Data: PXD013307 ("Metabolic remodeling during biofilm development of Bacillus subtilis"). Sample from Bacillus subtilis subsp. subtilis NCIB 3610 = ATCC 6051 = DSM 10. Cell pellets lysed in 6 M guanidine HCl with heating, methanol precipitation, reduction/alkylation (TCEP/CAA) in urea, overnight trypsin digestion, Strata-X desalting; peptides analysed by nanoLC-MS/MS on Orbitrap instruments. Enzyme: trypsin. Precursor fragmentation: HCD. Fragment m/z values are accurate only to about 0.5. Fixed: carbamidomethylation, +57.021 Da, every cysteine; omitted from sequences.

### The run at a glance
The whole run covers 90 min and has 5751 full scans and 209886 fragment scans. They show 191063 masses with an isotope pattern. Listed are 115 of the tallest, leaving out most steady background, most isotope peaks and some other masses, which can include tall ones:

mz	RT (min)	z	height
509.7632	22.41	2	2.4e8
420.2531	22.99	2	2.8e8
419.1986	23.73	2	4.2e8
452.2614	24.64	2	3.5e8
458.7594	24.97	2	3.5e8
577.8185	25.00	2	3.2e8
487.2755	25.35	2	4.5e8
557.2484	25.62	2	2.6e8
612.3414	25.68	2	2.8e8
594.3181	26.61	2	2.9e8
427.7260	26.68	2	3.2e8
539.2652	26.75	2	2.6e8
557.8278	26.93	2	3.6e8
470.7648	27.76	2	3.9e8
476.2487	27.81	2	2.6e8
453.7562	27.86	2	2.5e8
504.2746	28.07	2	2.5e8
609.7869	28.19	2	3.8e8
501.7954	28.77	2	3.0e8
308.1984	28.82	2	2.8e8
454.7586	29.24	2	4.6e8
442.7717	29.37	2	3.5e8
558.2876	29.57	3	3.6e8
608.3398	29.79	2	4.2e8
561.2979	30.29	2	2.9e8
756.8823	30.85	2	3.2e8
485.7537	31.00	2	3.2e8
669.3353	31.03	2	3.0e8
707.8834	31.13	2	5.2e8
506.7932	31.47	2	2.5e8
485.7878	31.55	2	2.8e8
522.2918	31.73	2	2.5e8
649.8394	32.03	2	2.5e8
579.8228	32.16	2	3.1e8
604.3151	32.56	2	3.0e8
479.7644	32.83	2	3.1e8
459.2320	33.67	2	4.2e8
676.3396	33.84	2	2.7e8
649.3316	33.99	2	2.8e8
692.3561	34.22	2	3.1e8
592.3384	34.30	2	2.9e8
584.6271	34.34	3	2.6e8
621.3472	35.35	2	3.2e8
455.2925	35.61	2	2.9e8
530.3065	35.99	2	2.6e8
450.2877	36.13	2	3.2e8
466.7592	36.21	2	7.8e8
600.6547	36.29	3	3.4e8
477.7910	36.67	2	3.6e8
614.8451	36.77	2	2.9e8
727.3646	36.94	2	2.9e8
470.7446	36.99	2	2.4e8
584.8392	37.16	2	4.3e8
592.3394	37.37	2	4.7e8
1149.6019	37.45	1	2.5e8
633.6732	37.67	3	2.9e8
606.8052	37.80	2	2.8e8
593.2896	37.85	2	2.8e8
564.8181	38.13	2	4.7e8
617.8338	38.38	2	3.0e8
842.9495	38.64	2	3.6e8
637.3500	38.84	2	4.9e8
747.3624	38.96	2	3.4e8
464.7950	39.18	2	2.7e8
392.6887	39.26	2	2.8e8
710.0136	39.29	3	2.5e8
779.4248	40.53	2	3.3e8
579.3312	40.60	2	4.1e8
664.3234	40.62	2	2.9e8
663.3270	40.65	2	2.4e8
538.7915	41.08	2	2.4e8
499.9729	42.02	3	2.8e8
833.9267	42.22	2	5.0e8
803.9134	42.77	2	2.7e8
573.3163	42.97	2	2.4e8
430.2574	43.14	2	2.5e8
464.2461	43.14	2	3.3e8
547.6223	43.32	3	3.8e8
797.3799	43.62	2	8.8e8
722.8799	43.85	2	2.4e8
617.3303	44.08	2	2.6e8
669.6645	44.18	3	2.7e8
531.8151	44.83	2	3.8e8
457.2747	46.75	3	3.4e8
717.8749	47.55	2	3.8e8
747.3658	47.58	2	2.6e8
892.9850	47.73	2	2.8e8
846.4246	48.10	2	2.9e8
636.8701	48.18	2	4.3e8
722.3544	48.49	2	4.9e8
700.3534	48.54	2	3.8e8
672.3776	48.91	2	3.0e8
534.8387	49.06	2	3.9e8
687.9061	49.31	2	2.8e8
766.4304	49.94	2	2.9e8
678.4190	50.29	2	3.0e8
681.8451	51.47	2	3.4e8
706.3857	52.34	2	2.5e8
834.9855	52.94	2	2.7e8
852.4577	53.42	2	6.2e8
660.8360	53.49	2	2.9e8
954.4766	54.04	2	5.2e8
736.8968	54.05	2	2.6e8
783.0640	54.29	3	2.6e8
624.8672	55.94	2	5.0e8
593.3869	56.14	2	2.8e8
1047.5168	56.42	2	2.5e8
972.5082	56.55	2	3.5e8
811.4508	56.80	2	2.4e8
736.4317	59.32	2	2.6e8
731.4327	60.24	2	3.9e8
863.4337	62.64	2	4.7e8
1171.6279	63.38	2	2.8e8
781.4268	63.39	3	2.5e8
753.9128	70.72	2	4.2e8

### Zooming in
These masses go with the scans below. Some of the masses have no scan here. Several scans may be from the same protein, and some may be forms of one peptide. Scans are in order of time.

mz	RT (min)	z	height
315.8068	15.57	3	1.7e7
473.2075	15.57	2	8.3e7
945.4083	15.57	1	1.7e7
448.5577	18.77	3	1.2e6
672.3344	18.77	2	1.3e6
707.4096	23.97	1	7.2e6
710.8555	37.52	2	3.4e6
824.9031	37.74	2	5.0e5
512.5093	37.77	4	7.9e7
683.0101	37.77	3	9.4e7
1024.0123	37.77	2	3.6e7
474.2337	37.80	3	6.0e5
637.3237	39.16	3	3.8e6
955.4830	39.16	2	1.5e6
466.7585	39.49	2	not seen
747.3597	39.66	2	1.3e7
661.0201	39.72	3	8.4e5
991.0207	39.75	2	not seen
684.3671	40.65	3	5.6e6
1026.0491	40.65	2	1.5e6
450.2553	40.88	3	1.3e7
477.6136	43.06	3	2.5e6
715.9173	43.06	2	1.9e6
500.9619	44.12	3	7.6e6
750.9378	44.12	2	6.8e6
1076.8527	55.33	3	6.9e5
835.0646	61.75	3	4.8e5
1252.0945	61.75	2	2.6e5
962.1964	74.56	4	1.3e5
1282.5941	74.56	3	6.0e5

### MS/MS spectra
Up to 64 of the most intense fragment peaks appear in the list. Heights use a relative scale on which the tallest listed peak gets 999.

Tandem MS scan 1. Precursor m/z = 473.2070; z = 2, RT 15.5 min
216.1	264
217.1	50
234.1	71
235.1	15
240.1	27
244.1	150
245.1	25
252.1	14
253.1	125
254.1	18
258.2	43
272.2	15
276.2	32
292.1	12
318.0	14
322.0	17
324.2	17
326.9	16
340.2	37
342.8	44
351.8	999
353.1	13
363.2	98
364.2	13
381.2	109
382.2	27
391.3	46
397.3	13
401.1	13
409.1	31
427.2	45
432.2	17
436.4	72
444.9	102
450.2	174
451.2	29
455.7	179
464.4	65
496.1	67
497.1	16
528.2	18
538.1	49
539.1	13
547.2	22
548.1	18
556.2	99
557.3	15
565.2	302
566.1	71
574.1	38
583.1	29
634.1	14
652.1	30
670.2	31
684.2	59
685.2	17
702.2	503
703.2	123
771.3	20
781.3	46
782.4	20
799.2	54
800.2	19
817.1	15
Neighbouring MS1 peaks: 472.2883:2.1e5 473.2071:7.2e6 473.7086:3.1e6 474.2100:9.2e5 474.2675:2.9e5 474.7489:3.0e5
Shortlist:
- GWHDSSEK | near certain
Protein: Alkyl hydroperoxide reductase C (ahpC, P80239)
Fragment annotation:
216.1  a2
244.1  b2
276.2  y2
351.8  y6 2+
363.2  y3 or b3-H2O
381.2  b3
382.2  b3 isotope
444.9  y7 2+
450.2  y4
451.2  y4 isotope
496.1  b4
497.1  b4 isotope
547.2  y5-H2O
565.2  y5
566.1  y5 isotope
583.1  b5
652.1  b6-H2O
670.2  b6
684.2  y6-H2O
685.2  y6-H2O isotope
702.2  y6
703.2  y6 isotope
781.3  b7-H2O
782.4  b7-H2O isotope
799.2  b7
800.2  b7 isotope

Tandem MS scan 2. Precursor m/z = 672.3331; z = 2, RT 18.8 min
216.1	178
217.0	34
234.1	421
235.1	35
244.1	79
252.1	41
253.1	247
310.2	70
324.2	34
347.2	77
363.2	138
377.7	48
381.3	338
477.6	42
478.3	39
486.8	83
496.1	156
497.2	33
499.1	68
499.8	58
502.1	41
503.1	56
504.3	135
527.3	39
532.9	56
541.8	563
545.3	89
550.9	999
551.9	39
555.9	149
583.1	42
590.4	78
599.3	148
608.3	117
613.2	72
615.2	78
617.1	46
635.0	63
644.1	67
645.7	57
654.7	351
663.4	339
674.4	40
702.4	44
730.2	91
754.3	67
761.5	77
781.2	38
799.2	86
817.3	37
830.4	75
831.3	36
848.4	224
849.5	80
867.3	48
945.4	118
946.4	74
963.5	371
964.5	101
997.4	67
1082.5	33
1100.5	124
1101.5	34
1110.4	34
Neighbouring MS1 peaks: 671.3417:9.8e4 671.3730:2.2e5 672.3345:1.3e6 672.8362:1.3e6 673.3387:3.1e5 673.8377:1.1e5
Relative to scan 1, the neutral mass is about 398.25 Da heavier. Shared peaks include that scan's b2, b4, b5 and b7. Moved by the same mass, divided by the ion's charge: that scan's y2 to 674.4 (y5 here), y4 to 848.4 (y7 here), y5 to 963.5 (y8 here), y6 to 1100.5 (y9 here), y6 2+ to 550.9 (y9 2+ here).
Shortlist:
- GWHDSSEK[Butyryl]ISK | very likely
Protein: Alkyl hydroperoxide reductase C (ahpC, P80239)
Fragment annotation:
216.1  a2 or y2-H2O
234.1  y2
244.1  b2
347.2  y3
363.2  b3-H2O
381.3  y6 2+
478.3  b4-H2O
496.1  b4
497.2  b4 isotope
527.3  y4-H2O
541.8  y9-H2O 2+
545.3  y4
550.9  y9 2+
555.9  b9 2+
583.1  b5
599.3  b10 2+
663.4  precursor-H2O 2+
674.4  y5
761.5  y6
781.2  b7-H2O
799.2  b7
830.4  y7-H2O
848.4  y7
849.5  y7 isotope
945.4  y8-H2O
963.5  y8
964.5  y8 isotope
997.4  b8
1100.5  y9
1101.5  y9 isotope
1110.4  b9

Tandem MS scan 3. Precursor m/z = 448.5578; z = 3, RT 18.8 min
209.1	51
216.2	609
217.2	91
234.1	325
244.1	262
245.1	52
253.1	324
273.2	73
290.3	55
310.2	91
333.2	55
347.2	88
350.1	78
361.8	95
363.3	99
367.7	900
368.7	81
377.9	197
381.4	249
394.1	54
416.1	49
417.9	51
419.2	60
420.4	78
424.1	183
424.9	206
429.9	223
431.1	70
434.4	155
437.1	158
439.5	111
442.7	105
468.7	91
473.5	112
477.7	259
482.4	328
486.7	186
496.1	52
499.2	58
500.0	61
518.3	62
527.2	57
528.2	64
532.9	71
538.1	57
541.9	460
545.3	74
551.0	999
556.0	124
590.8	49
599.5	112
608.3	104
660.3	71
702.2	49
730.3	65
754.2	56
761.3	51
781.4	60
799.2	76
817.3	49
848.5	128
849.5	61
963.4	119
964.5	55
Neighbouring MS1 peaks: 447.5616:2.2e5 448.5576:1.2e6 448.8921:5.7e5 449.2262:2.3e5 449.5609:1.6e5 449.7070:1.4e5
Same neutral mass as scan 2, at another charge and at about the same time. Shared peaks include that scan's y2, y3, y4, y6, y6 2+, y7, y8 and y9 2+.
Shortlist:
- GWHDSSEK[Butyryl]ISK | very likely
Protein: Alkyl hydroperoxide reductase C (ahpC, P80239)
Fragment annotation:
216.2  a2 or y2-H2O
234.1  y2
244.1  b2
273.2  y4 2+
347.2  y3
367.7  y9 3+
381.4  y6 2+
424.9  y7 2+
429.9  y10 3+
442.7  precursor-H2O 3+
482.4  y8 2+
496.1  b4
499.2  b8 2+
541.9  y9-H2O 2+
545.3  y4
551.0  y9 2+
556.0  b9 2+
599.5  b10 2+
761.3  y6
799.2  b7
848.5  y7
849.5  y7 isotope
963.4  y8
964.5  y8 isotope

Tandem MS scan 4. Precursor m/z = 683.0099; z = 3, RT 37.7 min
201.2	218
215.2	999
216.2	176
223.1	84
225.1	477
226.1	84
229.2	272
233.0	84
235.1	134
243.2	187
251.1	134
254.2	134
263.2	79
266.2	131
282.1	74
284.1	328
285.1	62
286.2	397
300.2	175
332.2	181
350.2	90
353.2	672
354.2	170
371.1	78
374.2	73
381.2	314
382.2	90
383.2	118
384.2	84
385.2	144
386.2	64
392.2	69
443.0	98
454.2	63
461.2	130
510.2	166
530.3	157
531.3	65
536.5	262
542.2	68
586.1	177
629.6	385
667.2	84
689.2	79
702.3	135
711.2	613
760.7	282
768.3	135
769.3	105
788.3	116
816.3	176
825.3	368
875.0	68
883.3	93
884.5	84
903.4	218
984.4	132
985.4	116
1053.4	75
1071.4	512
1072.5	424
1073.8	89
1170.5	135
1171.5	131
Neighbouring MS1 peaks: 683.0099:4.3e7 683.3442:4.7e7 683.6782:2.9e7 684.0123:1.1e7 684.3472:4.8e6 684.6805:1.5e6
Shortlist:
- ELGVEVYSVSTDTHFVHK | near certain
Protein: Alkyl hydroperoxide reductase C (ahpC, P80239)
Fragment annotation:
215.2  a2
225.1  b2-H2O
243.2  b2
282.1  b3-H2O
284.1  y2
300.2  b3
371.1  a4
381.2  b4-H2O
382.2  b4-H2O isotope
383.2  y3
510.2  b5-H2O
530.3  y4
531.3  y4 isotope
536.5  y9 2+
586.1  y10 2+
629.6  y11 2+
711.2  y12 2+
760.7  y13 2+
768.3  y6
825.3  y14 2+
883.3  y7
903.4  y16 2+
984.4  y8
1053.4  y9-H2O
1071.4  y9
1072.5  y9 isotope
1170.5  y10

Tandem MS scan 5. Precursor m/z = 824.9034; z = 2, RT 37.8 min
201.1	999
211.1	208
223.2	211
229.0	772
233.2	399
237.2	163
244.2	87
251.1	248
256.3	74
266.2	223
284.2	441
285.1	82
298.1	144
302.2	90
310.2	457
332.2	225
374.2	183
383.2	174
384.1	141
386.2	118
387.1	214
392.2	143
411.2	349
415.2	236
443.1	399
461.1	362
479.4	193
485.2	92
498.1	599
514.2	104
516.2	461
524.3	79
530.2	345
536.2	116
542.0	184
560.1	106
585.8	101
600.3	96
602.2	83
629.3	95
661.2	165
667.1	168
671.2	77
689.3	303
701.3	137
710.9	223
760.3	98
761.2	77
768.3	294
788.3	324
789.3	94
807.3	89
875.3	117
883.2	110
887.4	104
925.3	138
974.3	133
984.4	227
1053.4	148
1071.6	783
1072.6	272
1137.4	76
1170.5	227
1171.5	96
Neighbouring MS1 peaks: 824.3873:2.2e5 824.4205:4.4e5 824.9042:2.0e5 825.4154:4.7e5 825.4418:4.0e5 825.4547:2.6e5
Against scan 4, the neutral mass is about 398.22 Da lighter. The two peak together, so the shorter may have broken off the longer in the ion source. Recurring here: scan 4's y8, y9, y9 2+, y10, y10 2+, y11 2+, y12 2+ and y13 2+.
Shortlist:
- EVYSVSTDTHFVHK | near certain
Protein: Alkyl hydroperoxide reductase C (ahpC, P80239)
Fragment annotation:
201.1  a2
211.1  b2-H2O
229.0  b2
284.2  y2
383.2  y3
392.2  b3
461.1  b4-H2O
530.2  y4
536.2  y9 2+
585.8  y10 2+
629.3  y11 2+
710.9  y12 2+
760.3  y13 2+
768.3  y6
883.2  y7
984.4  y8
1053.4  y9-H2O
1071.6  y9
1072.6  y9 isotope
1170.5  y10
1171.5  y10 isotope

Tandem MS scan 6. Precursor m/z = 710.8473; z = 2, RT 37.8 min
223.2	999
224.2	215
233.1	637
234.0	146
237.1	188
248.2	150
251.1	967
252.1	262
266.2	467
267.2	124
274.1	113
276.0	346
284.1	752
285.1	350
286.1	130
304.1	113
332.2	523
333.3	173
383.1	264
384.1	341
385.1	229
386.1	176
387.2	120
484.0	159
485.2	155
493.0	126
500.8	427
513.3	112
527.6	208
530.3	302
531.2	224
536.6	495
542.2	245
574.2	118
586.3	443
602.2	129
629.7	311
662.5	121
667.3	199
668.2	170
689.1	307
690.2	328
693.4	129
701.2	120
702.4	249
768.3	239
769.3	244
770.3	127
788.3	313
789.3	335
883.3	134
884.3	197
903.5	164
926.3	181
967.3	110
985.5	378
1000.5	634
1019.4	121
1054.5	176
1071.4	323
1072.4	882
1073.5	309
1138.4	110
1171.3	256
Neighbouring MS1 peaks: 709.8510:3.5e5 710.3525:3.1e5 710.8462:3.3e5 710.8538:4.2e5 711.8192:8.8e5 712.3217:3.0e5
Relative to scan 5, the neutral mass is about 228.11 Da lighter. Shared peaks include that scan's y2, y3, y4, y6, y9 and y10 2+.
Shortlist:
- YSVSTDTHFVHK | near certain
Protein: Alkyl hydroperoxide reductase C (ahpC, P80239)
Fragment annotation:
223.2  a2
233.1  b2-H2O
251.1  b2
266.2  y2-H2O
284.1  y2
332.2  b3-H2O
383.1  y3
513.3  y4-NH3
530.3  y4
586.3  y10 2+
667.3  y5
768.3  y6
1054.5  y9-NH3
1071.4  y9

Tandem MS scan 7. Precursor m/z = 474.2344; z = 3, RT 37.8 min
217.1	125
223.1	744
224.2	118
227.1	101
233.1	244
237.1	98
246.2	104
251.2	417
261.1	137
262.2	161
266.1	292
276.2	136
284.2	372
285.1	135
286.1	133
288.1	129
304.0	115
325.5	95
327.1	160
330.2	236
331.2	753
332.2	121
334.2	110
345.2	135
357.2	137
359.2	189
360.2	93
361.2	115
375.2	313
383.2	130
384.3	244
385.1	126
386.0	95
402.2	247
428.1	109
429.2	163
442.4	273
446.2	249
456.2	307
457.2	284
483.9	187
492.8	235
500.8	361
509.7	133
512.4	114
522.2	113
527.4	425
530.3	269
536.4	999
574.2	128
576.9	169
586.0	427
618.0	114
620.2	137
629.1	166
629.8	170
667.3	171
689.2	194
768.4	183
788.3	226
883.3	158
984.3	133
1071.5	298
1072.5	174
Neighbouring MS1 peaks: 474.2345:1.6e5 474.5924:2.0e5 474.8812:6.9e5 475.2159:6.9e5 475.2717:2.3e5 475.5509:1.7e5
The same neutral mass as scan 6, in a different charge state and at about the same time. The peaks in common include scan 6's b2, y2, y3, y4, y5, y6, y9 and y10 2+.
Shortlist:
- YSVSTDTHFVHK | near certain
Protein: Alkyl hydroperoxide reductase C (ahpC, P80239)
Fragment annotation:
223.1  a2
233.1  b2-H2O
251.2  b2
266.1  y2-H2O or y4 2+
284.2  y2
327.1  b6 2+
383.2  y3
442.4  y7 2+
446.2  b8 2+
492.8  y8 2+
512.4  y4-H2O
527.4  y9-H2O 2+
530.3  y4
536.4  y9 2+
586.0  y10 2+
667.3  y5
768.4  y6
883.3  y7
984.3  y8
1071.5  y9
1072.5  y9 isotope

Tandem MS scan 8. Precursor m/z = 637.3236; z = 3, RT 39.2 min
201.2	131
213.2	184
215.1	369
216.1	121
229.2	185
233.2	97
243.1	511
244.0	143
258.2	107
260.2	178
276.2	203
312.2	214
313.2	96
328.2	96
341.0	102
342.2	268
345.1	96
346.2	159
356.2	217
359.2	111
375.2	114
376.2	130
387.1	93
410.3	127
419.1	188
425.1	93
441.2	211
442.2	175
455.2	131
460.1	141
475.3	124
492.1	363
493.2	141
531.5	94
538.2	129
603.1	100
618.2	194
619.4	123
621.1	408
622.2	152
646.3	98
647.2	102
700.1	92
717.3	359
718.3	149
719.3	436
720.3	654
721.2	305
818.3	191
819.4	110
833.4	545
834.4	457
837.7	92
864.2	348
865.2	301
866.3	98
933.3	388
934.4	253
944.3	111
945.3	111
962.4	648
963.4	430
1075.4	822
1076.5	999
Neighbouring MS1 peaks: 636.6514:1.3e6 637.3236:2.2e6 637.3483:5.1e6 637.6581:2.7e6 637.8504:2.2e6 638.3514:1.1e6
Shortlist:
- AFK[Butyryl]NGEFIDVTNEDLK | likely
Protein: Alkyl hydroperoxide reductase C (ahpC, P80239), if the peptide is right
Fragment annotation:
243.1  y2-NH3
260.2  y2
359.2  b6 2+
375.2  y3
618.2  y5
647.2  b11 2+
717.3  b6
718.3  b6 isotope
719.3  y6
818.3  y7
819.4  y7 isotope
864.2  b7
933.3  y8
934.4  y8 isotope

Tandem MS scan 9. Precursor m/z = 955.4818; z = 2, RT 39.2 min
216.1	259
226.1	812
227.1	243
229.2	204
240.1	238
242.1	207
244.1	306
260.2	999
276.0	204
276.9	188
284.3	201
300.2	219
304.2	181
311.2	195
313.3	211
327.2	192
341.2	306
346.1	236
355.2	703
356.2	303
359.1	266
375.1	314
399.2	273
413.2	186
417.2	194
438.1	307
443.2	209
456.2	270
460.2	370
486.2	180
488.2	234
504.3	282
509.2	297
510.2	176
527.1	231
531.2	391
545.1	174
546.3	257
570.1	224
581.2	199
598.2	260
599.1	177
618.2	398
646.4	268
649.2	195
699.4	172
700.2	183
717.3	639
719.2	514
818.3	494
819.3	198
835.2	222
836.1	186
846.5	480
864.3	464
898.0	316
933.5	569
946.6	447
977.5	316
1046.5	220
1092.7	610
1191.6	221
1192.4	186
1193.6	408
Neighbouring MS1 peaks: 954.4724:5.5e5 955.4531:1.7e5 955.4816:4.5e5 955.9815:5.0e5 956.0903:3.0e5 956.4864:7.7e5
Shortlist:
- AFK[Butyryl]NGEFIDVTNEDLK | very likely
Protein: Alkyl hydroperoxide reductase C (ahpC, P80239)
Fragment annotation:
242.1  y2-H2O
260.2  y2
375.1  y3
399.2  b3-H2O
417.2  b3
486.2  y4-H2O
504.3  y4
531.2  b4
618.2  y5
699.4  b6-H2O
700.2  b6-NH3
717.3  b6
719.2  y6
818.3  y7
819.3  y7 isotope
846.5  y14 2+
864.3  b7
933.5  y8
946.6  precursor-H2O 2+
977.5  b8
1046.5  y9
1092.7  b9
1191.6  b10
1192.4  b10 isotope
1193.6  y10

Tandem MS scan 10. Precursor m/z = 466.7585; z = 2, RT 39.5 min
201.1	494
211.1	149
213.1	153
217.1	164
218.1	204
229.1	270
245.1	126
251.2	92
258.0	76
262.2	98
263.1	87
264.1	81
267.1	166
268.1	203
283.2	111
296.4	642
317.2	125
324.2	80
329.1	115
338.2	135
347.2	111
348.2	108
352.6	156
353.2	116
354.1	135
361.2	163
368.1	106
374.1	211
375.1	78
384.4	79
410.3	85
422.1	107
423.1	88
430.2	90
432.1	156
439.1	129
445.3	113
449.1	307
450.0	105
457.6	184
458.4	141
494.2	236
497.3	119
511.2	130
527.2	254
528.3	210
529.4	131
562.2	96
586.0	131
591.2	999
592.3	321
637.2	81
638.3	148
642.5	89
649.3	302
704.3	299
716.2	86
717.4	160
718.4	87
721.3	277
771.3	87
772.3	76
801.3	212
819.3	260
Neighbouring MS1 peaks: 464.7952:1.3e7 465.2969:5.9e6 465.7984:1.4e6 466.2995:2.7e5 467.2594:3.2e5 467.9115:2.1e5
Shortlist:
- EVLPFEAK | near certain
Protein: Alkyl hydroperoxide reductase C (ahpC, P80239)
Fragment annotation:
201.1  a2
211.1  b2-H2O
218.1  y2
229.1  b2
296.4  y5 2+
329.1  y3-H2O
347.2  y3
439.1  b4
494.2  y4
591.2  y5
592.3  y5 isotope
704.3  y6

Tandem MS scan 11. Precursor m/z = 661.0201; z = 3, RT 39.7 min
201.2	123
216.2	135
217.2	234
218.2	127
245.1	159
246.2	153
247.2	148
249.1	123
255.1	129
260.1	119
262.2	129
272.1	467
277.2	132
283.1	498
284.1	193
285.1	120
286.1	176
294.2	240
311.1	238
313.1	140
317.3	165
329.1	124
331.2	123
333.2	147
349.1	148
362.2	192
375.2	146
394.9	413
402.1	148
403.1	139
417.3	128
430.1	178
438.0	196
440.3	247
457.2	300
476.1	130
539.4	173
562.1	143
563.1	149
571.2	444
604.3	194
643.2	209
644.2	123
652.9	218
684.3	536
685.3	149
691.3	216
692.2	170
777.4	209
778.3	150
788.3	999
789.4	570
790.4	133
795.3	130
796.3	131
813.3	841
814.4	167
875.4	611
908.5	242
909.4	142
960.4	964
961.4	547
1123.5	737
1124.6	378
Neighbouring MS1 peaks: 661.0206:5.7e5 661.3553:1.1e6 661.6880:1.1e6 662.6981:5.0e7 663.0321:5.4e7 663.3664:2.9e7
Shortlist:
- ISKITYAMIGDPSQTISR | near certain
Protein: Alkyl hydroperoxide reductase C (ahpC, P80239)
Fragment annotation:
201.2  b2
262.2  y2
272.1  b5 2+
311.1  b3-H2O
329.1  b3
375.2  y3
394.9  y7 2+
476.1  y4
604.3  y5
691.3  y6
777.4  b7
788.3  y7
789.4  y7 isotope
908.5  b8
909.4  b8 isotope
960.4  y9
961.4  y9 isotope

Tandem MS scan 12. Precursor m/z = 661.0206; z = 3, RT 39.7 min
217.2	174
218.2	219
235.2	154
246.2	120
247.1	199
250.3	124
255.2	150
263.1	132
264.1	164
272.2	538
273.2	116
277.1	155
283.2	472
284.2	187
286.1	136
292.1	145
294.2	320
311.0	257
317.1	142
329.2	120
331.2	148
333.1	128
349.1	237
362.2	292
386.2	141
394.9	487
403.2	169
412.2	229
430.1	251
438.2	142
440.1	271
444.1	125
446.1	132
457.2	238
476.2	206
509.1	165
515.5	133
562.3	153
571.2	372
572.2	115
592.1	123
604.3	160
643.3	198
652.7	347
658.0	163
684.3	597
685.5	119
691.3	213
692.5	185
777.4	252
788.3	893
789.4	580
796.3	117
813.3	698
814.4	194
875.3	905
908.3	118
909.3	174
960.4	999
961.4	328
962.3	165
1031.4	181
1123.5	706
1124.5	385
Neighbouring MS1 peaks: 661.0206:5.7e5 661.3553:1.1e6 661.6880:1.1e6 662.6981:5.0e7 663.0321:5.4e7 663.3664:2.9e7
Same precursor as scan 11 and at about the same time. The peaks in common include scan 11's b7, b8, y4, y5, y6, y7, y7 2+ and y9.
Shortlist:
- ISKITYAMIGDPSQTISR | near certain
Protein: Alkyl hydroperoxide reductase C (ahpC, P80239)
Fragment annotation:
272.2  b5 2+
329.2  b3
394.9  y7 2+
476.2  y4
604.3  y5
691.3  y6
777.4  b7
788.3  y7
789.4  y7 isotope
908.3  b8
960.4  y9
961.4  y9 isotope

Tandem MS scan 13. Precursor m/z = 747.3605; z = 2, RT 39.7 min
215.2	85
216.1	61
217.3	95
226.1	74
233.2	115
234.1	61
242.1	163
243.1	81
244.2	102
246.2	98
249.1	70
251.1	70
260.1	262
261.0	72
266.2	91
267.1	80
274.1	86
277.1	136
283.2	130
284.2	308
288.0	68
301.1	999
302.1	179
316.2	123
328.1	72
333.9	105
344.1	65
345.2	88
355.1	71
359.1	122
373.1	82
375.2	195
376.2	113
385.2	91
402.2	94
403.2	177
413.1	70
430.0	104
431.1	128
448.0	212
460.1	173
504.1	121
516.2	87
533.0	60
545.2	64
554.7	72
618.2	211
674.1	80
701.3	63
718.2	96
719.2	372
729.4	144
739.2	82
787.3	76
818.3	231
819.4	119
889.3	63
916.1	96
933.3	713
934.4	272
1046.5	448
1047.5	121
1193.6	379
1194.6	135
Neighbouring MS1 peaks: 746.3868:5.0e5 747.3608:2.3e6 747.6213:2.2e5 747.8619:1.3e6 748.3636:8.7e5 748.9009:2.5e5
Against scan 9, this peptide measures about 416.24 Da lighter. Recurring here: scan 9's y3, y4, y5, y6, y7, y8, y9 and y10. Shifted by that mass: scan 9's b6 to 301.1 (b3 here), b7 to 448.0 (b4 here).
Shortlist:
- NGEFIDVTNEDLK | near certain
Protein: Alkyl hydroperoxide reductase C (ahpC, P80239)
Fragment annotation:
242.1  y2-H2O
260.1  y2
284.2  b3-NH3
301.1  b3
375.2  y3
430.0  b4-H2O
431.1  b4-NH3
448.0  b4
504.1  y4
533.0  a5
618.2  y5
701.3  y6-H2O
719.2  y6
818.3  y7
819.4  y7 isotope
933.3  y8
934.4  y8 isotope
1046.5  y9
1047.5  y9 isotope
1193.6  y10
1194.6  y10 isotope

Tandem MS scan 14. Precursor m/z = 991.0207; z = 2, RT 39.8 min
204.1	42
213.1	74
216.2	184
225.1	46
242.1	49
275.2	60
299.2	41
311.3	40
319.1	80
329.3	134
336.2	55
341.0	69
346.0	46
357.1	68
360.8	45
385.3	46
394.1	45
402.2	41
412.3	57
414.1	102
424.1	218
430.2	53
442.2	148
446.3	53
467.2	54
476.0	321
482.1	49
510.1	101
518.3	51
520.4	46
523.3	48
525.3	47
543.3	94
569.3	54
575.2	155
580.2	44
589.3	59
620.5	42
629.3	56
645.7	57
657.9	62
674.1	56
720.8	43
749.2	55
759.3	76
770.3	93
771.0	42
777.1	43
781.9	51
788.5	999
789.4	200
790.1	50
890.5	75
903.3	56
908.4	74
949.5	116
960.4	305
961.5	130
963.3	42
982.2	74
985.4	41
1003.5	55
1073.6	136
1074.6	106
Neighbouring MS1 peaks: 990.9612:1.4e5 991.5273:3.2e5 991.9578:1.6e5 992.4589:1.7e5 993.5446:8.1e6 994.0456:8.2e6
Same neutral mass as scan 11, in a different charge state and at about the same time. The peaks in common include scan 11's b3, b8, y4, y7 and y9.
Shortlist:
- ISKITYAMIGDPSQTISR | very likely
Protein: Alkyl hydroperoxide reductase C (ahpC, P80239)
Fragment annotation:
329.3  b3
357.1  y3-H2O
414.1  a4
424.1  b4-H2O
442.2  b4
476.0  y4
525.3  b5-H2O
543.3  b5
759.3  b7-H2O
770.3  y14 2+ or y7-H2O
788.5  y7
789.4  y7 isotope
890.5  b8-H2O
903.3  y8
908.4  b8
960.4  y9
961.5  y9 isotope
1003.5  b9-H2O
1073.6  y10
1074.6  y10 isotope

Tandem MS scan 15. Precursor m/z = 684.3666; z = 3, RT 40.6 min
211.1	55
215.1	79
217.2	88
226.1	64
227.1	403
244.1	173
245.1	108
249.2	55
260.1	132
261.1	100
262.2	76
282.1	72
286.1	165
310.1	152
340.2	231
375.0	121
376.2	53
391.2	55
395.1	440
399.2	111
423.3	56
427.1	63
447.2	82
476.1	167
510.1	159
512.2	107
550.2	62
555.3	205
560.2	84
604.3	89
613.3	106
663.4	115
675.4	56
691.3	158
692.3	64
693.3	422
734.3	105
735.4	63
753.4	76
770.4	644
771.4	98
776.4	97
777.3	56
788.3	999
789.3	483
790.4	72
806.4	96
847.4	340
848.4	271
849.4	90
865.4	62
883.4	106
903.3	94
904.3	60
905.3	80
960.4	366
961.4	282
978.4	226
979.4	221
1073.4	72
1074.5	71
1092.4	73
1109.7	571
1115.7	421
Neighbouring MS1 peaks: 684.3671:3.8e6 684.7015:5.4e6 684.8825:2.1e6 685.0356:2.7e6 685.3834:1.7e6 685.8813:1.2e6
Against scan 12, this peptide measures about 70.04 Da heavier. The peaks in common include scan 12's y4, y5, y6, y7, y7 2+ and y9. Moved by the same mass: scan 12's b3 to 399.2, b7 to 847.4, b8 to 978.4.
Shortlist:
- ISK[Butyryl]ITYAMIGDPSQTISR | very likely
Protein: Alkyl hydroperoxide reductase C (ahpC, P80239)
Fragment annotation:
244.1  y2-H2O
375.0  y3
395.1  y7 2+
399.2  b3
476.1  y4
512.2  b4
604.3  y5
613.3  b5
691.3  y6
692.3  y6 isotope
770.4  y14 2+
776.4  b6
777.3  b6 isotope
788.3  y7
789.3  y7 isotope
847.4  b7
903.3  y8
904.3  y8 isotope
960.4  y9
978.4  b8
1073.4  y10

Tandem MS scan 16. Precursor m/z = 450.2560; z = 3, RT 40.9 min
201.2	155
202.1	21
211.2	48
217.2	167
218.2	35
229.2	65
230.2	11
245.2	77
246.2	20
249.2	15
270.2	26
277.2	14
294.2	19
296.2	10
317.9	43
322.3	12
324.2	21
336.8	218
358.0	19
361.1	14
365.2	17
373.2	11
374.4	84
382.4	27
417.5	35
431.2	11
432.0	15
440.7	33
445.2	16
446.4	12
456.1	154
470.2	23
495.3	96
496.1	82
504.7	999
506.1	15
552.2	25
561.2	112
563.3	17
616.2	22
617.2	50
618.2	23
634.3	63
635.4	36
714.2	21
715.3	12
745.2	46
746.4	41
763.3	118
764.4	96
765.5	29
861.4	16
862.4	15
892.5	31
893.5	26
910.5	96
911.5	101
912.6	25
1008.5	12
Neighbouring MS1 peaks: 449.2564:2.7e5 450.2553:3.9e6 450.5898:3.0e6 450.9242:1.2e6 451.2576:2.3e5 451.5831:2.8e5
Against scan 10, this peptide measures about 416.24 Da heavier. Recurring here: scan 10's b2. Moved by the same mass, divided by the ion's charge: scan 10's y2 to 634.3 (y5 here), y3 to 763.3 (y6 here), y4 to 910.5 (y7 here), y5 2+ to 504.7 (y8 2+ here).
Shortlist:
- EVLPFEAK[Butyryl]AFK | likely
Protein: Alkyl hydroperoxide reductase C (ahpC, P80239), if the peptide is right
Fragment annotation:
201.2  a2
229.2  b2
317.9  y5 2+
324.2  b3-H2O
336.8  y8 3+
374.4  y9 3+
382.4  y6 2+
456.1  y7 2+
495.3  y8-H2O 2+
504.7  y8 2+
561.2  y9 2+
634.3  y5
763.3  y6
892.5  y7-H2O
910.5  y7

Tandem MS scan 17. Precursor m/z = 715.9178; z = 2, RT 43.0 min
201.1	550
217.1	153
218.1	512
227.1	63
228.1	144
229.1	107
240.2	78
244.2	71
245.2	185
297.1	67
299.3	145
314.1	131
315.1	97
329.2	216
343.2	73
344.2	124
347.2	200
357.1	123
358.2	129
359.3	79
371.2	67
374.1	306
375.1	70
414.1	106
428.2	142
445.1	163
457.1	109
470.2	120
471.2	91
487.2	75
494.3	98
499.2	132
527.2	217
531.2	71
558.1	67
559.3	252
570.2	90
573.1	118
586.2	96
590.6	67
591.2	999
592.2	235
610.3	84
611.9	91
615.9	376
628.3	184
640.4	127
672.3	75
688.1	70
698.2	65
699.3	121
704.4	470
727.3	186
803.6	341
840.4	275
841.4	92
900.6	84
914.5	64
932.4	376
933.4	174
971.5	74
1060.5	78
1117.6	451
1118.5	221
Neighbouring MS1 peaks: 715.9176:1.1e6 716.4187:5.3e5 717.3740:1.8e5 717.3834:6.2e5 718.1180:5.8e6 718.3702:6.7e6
Compared with scan 10, this peptide measures about 498.32 Da heavier. Recurring here: that scan's y2, y3, y4, y5 and y6. Moved by the same mass: scan 10's b2 to 727.3 (b7 here).
Shortlist:
- SLIGKEVLPFEAK | near certain
Protein: Alkyl hydroperoxide reductase C (ahpC, P80239)
Fragment annotation:
201.1  b2
218.1  y2
297.1  b3-NH3
314.1  b3
329.2  y3-H2O
343.2  a4
347.2  y3
371.2  b4
494.3  y4
499.2  b5
559.3  y10 2+
591.2  y5
592.2  y5 isotope
610.3  b6-H2O
615.9  y11 2+
628.3  b6
672.3  y12 2+
704.4  y6
727.3  b7
803.6  y7
840.4  b8
841.4  b8 isotope
914.5  y8-H2O
932.4  y8
933.4  y8 isotope
1060.5  y9
1117.6  y10
1118.5  y10 isotope

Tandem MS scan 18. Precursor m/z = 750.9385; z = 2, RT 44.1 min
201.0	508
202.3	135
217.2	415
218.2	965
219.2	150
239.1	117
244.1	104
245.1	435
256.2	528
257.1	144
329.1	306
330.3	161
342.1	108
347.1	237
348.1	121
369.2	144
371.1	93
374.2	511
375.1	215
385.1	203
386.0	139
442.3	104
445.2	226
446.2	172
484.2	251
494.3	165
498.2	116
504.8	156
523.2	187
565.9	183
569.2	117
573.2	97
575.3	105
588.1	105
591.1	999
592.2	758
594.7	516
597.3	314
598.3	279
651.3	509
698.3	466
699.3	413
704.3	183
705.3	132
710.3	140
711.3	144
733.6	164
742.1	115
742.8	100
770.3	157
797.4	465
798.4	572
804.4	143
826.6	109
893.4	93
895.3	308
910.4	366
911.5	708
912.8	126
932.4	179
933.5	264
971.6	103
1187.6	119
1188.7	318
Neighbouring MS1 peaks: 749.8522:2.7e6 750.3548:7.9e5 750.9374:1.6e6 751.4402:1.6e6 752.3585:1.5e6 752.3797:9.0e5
Against scan 17, this peptide measures about 70.04 Da heavier. The peaks in common include scan 17's b2, b4, y2, y3, y4, y5, y6 and y8. Moved by the same mass: scan 17's b5 to 569.2, b6 to 698.3, b7 to 797.4, b8 to 910.4, y10 to 1187.6.
Shortlist:
- SLIGK[Butyryl]EVLPFEAK | very likely
Protein: Alkyl hydroperoxide reductase C (ahpC, P80239)
Fragment annotation:
201.0  b2
218.2  y2
347.1  y3
371.1  b4
494.3  y4
565.9  y9 2+
569.2  b5
573.2  y5-H2O
591.1  y5
594.7  y10 2+
651.3  y11 2+
698.3  b6
704.3  y6
742.1  precursor-H2O 2+
797.4  b7
893.4  b8-NH3
910.4  b8
932.4  y8
1187.6  y10

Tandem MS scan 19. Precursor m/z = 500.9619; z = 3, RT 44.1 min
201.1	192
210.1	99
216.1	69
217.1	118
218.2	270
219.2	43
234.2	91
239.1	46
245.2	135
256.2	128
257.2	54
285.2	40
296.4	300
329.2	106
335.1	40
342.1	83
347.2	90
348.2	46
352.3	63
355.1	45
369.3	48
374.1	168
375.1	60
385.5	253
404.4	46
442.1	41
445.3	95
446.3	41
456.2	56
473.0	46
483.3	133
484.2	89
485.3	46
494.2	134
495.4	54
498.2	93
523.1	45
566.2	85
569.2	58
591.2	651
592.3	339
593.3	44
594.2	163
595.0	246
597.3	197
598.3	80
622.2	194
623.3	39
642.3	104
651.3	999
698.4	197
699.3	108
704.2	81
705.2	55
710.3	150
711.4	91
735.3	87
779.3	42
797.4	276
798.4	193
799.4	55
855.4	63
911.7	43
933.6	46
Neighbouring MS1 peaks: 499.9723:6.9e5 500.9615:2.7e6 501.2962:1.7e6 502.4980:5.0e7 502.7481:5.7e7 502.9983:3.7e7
Same neutral mass as scan 18, in a different charge state and at about the same time. The peaks in common include that scan's b7, y2, y3, y4, y5, y6, y9 2+ and y11 2+.
Shortlist:
- SLIGK[Butyryl]EVLPFEAK | very likely
Protein: Alkyl hydroperoxide reductase C (ahpC, P80239)
Fragment annotation:
201.1  b2
218.2  y2
285.2  b5 2+
296.4  y5 2+
347.2  y3
494.2  y4
566.2  y9 2+
591.2  y5
592.3  y5 isotope
594.2  y10 2+
651.3  y11 2+
698.4  b6
699.3  b6 isotope
704.2  y6
797.4  b7

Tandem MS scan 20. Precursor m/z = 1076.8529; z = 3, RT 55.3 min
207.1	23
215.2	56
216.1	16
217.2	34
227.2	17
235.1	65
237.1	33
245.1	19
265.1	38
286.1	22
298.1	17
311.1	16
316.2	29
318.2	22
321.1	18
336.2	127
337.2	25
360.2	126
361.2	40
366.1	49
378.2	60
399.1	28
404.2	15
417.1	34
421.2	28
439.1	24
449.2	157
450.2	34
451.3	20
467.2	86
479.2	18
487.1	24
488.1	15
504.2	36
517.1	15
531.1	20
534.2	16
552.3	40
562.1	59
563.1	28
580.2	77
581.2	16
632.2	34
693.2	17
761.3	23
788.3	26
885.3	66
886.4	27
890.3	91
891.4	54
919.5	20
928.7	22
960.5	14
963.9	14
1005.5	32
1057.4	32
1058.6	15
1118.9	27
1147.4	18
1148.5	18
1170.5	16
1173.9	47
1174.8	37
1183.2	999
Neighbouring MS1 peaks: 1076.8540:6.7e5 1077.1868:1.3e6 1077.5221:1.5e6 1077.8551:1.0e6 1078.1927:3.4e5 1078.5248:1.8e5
Shortlist:
- ITYAMIGDPSQTISRN[Deamidated]FDVLDEETGLADR | toss-up
- ITYAMIGDPSQTISR[Deamidated]NFDVLDEETGLADR | long shot
- ITYAMIGDPSQ[Deamidated]TISRNFDVLDEETGLADR | long shot
These differ only in where the modification sits.
Protein: Alkyl hydroperoxide reductase C (ahpC, P80239), if the peptide is right
Fragment annotation (best match):
215.2  b2
360.2  b3-H2O
378.2  b3
449.2  b4
450.2  b4 isotope
552.3  a5
580.2  b5
581.2  b5 isotope
632.2  y6
761.3  y7
890.3  y8
891.4  y8 isotope
1005.5  y9

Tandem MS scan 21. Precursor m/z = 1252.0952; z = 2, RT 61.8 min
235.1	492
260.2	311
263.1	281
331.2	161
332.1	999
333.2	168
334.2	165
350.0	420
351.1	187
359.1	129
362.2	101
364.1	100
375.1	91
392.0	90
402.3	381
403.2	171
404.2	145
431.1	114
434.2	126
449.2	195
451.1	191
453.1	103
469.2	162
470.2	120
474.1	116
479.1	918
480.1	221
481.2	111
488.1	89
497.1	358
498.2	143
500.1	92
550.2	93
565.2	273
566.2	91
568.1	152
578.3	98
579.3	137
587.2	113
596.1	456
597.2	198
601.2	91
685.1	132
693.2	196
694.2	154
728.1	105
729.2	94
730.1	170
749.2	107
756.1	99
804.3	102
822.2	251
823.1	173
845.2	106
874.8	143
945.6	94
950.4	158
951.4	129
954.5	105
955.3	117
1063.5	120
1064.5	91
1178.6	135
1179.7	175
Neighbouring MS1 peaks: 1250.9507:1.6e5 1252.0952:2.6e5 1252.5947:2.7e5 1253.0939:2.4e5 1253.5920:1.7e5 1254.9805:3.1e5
Shortlist:
- DFSFVCPTELEDLQEQYAALK | near certain
Protein: Alkyl hydroperoxide reductase C (ahpC, P80239)
Fragment annotation:
235.1  a2
260.2  y2
263.1  b2
331.2  y3
332.1  b3-H2O
350.0  b3
402.3  y4
479.1  b4-H2O
480.1  b4-H2O isotope
497.1  b4
498.2  b4 isotope
565.2  y5
566.2  y5 isotope
578.3  b5-H2O
596.1  b5
597.2  b5 isotope
693.2  y6
756.1  b6
822.2  y7
950.4  y8
954.5  b8 or y16 2+
1063.5  y9
1064.5  y9 isotope
1178.6  y10

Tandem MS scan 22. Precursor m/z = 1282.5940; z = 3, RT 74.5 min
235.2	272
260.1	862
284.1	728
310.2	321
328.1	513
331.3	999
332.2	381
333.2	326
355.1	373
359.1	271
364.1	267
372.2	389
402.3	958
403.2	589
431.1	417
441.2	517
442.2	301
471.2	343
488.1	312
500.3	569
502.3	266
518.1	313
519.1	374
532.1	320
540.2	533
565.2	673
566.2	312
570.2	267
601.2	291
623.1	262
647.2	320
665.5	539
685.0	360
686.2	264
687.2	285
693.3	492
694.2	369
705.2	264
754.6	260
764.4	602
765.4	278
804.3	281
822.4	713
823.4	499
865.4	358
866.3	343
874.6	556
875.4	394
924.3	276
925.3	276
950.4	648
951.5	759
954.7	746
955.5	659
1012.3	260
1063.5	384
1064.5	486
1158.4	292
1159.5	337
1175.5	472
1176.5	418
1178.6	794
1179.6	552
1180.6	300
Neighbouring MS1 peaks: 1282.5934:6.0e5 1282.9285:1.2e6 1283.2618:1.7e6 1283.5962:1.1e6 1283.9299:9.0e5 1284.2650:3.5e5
Relative to scan 21, this peptide measures about 1342.58 Da heavier. Recurring here: that scan's y3, y4, y5, y6, y7, y8, y9 and y10.
Shortlist:
- GQWSVFCFYPADFSFVCPTELEDLQEQYAALK | near certain
Protein: Alkyl hydroperoxide reductase C (ahpC, P80239)
Fragment annotation:
260.1  y2
331.3  y3
372.2  b3
402.3  y4
565.2  y5
566.2  y5 isotope
687.2  b6-H2O
693.3  y6
705.2  b6
804.3  y7-H2O
822.4  y7
865.4  b7
950.4  y8
954.7  y16 2+
1012.3  b8
1063.5  y9
1158.4  b9-NH3
1175.5  b9
1176.5  b9 isotope
1178.6  y10
1179.6  y10 isotope

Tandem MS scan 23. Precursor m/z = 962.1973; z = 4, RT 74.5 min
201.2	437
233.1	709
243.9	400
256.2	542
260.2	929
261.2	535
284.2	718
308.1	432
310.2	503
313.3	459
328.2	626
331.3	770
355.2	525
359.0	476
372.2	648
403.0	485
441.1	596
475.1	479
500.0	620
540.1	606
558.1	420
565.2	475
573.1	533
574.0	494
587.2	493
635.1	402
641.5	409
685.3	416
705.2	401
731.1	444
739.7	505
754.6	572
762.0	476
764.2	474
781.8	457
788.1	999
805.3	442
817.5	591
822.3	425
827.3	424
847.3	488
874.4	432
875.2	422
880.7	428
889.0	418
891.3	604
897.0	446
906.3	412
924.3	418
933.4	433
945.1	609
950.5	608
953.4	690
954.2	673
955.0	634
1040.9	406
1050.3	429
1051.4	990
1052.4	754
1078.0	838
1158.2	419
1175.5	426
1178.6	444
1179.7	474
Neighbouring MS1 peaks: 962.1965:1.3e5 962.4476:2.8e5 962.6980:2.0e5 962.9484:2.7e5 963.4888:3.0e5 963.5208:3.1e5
The same neutral mass as scan 22, at another charge and at about the same time. Shared peaks include that scan's b6, b9, y2, y3, y5, y7, y8 and y10.
Shortlist:
- GQWSVFCFYPADFSFVCPTELEDLQEQYAALK | very likely
Protein: Alkyl hydroperoxide reductase C (ahpC, P80239)
Fragment annotation:
260.2  y2
313.3  y3-H2O
331.3  y3
372.2  b3
565.2  y5
705.2  b6
822.3  y7
950.5  y8
1050.3  b17 2+
1078.0  y18 2+
1175.5  b9
1178.6  y10

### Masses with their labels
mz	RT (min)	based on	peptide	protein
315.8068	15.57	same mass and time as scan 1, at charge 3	GWHDSSEK	ahpC
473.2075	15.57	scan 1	GWHDSSEK	ahpC
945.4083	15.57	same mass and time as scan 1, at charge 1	GWHDSSEK	ahpC
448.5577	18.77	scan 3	GWHDSSEK[Butyryl]ISK	ahpC
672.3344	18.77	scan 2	GWHDSSEK[Butyryl]ISK	ahpC
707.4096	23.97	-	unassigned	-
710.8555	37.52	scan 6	YSVSTDTHFVHK	ahpC
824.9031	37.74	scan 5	EVYSVSTDTHFVHK	ahpC
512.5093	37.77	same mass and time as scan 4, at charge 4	ELGVEVYSVSTDTHFVHK	ahpC
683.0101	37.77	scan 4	ELGVEVYSVSTDTHFVHK	ahpC
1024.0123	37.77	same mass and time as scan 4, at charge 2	ELGVEVYSVSTDTHFVHK	ahpC
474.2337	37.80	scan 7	YSVSTDTHFVHK	ahpC
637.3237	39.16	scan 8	AFK[Butyryl]NGEFIDVTNEDLK (uncertain)	ahpC, if the peptide is right
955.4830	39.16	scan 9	AFK[Butyryl]NGEFIDVTNEDLK	ahpC
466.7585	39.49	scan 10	EVLPFEAK	ahpC
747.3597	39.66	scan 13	NGEFIDVTNEDLK	ahpC
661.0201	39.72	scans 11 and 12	ISKITYAMIGDPSQTISR	ahpC
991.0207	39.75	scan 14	ISKITYAMIGDPSQTISR	ahpC
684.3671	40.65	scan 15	ISK[Butyryl]ITYAMIGDPSQTISR	ahpC
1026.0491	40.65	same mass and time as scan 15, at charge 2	ISK[Butyryl]ITYAMIGDPSQTISR	ahpC
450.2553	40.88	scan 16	EVLPFEAK[Butyryl]AFK (uncertain)	ahpC, if the peptide is right
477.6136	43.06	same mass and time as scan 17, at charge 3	SLIGKEVLPFEAK	ahpC
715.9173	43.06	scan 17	SLIGKEVLPFEAK	ahpC
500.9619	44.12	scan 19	SLIGK[Butyryl]EVLPFEAK	ahpC
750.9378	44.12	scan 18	SLIGK[Butyryl]EVLPFEAK	ahpC
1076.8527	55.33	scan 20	ITYAMIGDPSQTISRN[Deamidated]FDVLDEETGLADR (uncertain)	ahpC, if the peptide is right
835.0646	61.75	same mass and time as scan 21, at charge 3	DFSFVCPTELEDLQEQYAALK	ahpC
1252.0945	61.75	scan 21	DFSFVCPTELEDLQEQYAALK	ahpC
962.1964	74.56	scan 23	GQWSVFCFYPADFSFVCPTELEDLQEQYAALK	ahpC
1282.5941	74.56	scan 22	GQWSVFCFYPADFSFVCPTELEDLQEQYAALK	ahpC

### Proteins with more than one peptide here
- Scans 1, 2, 3, 4, 5, 6, 7, 9, 10, 11, 12, 13, 14, 15, 17, 18, 19, 21, 22 and 23: 12 peptides of Alkyl hydroperoxide reductase C (ahpC, P80239). These scans cover residues 2-106 of its 187 residues. Scans 8, 16 and 20 may belong here too.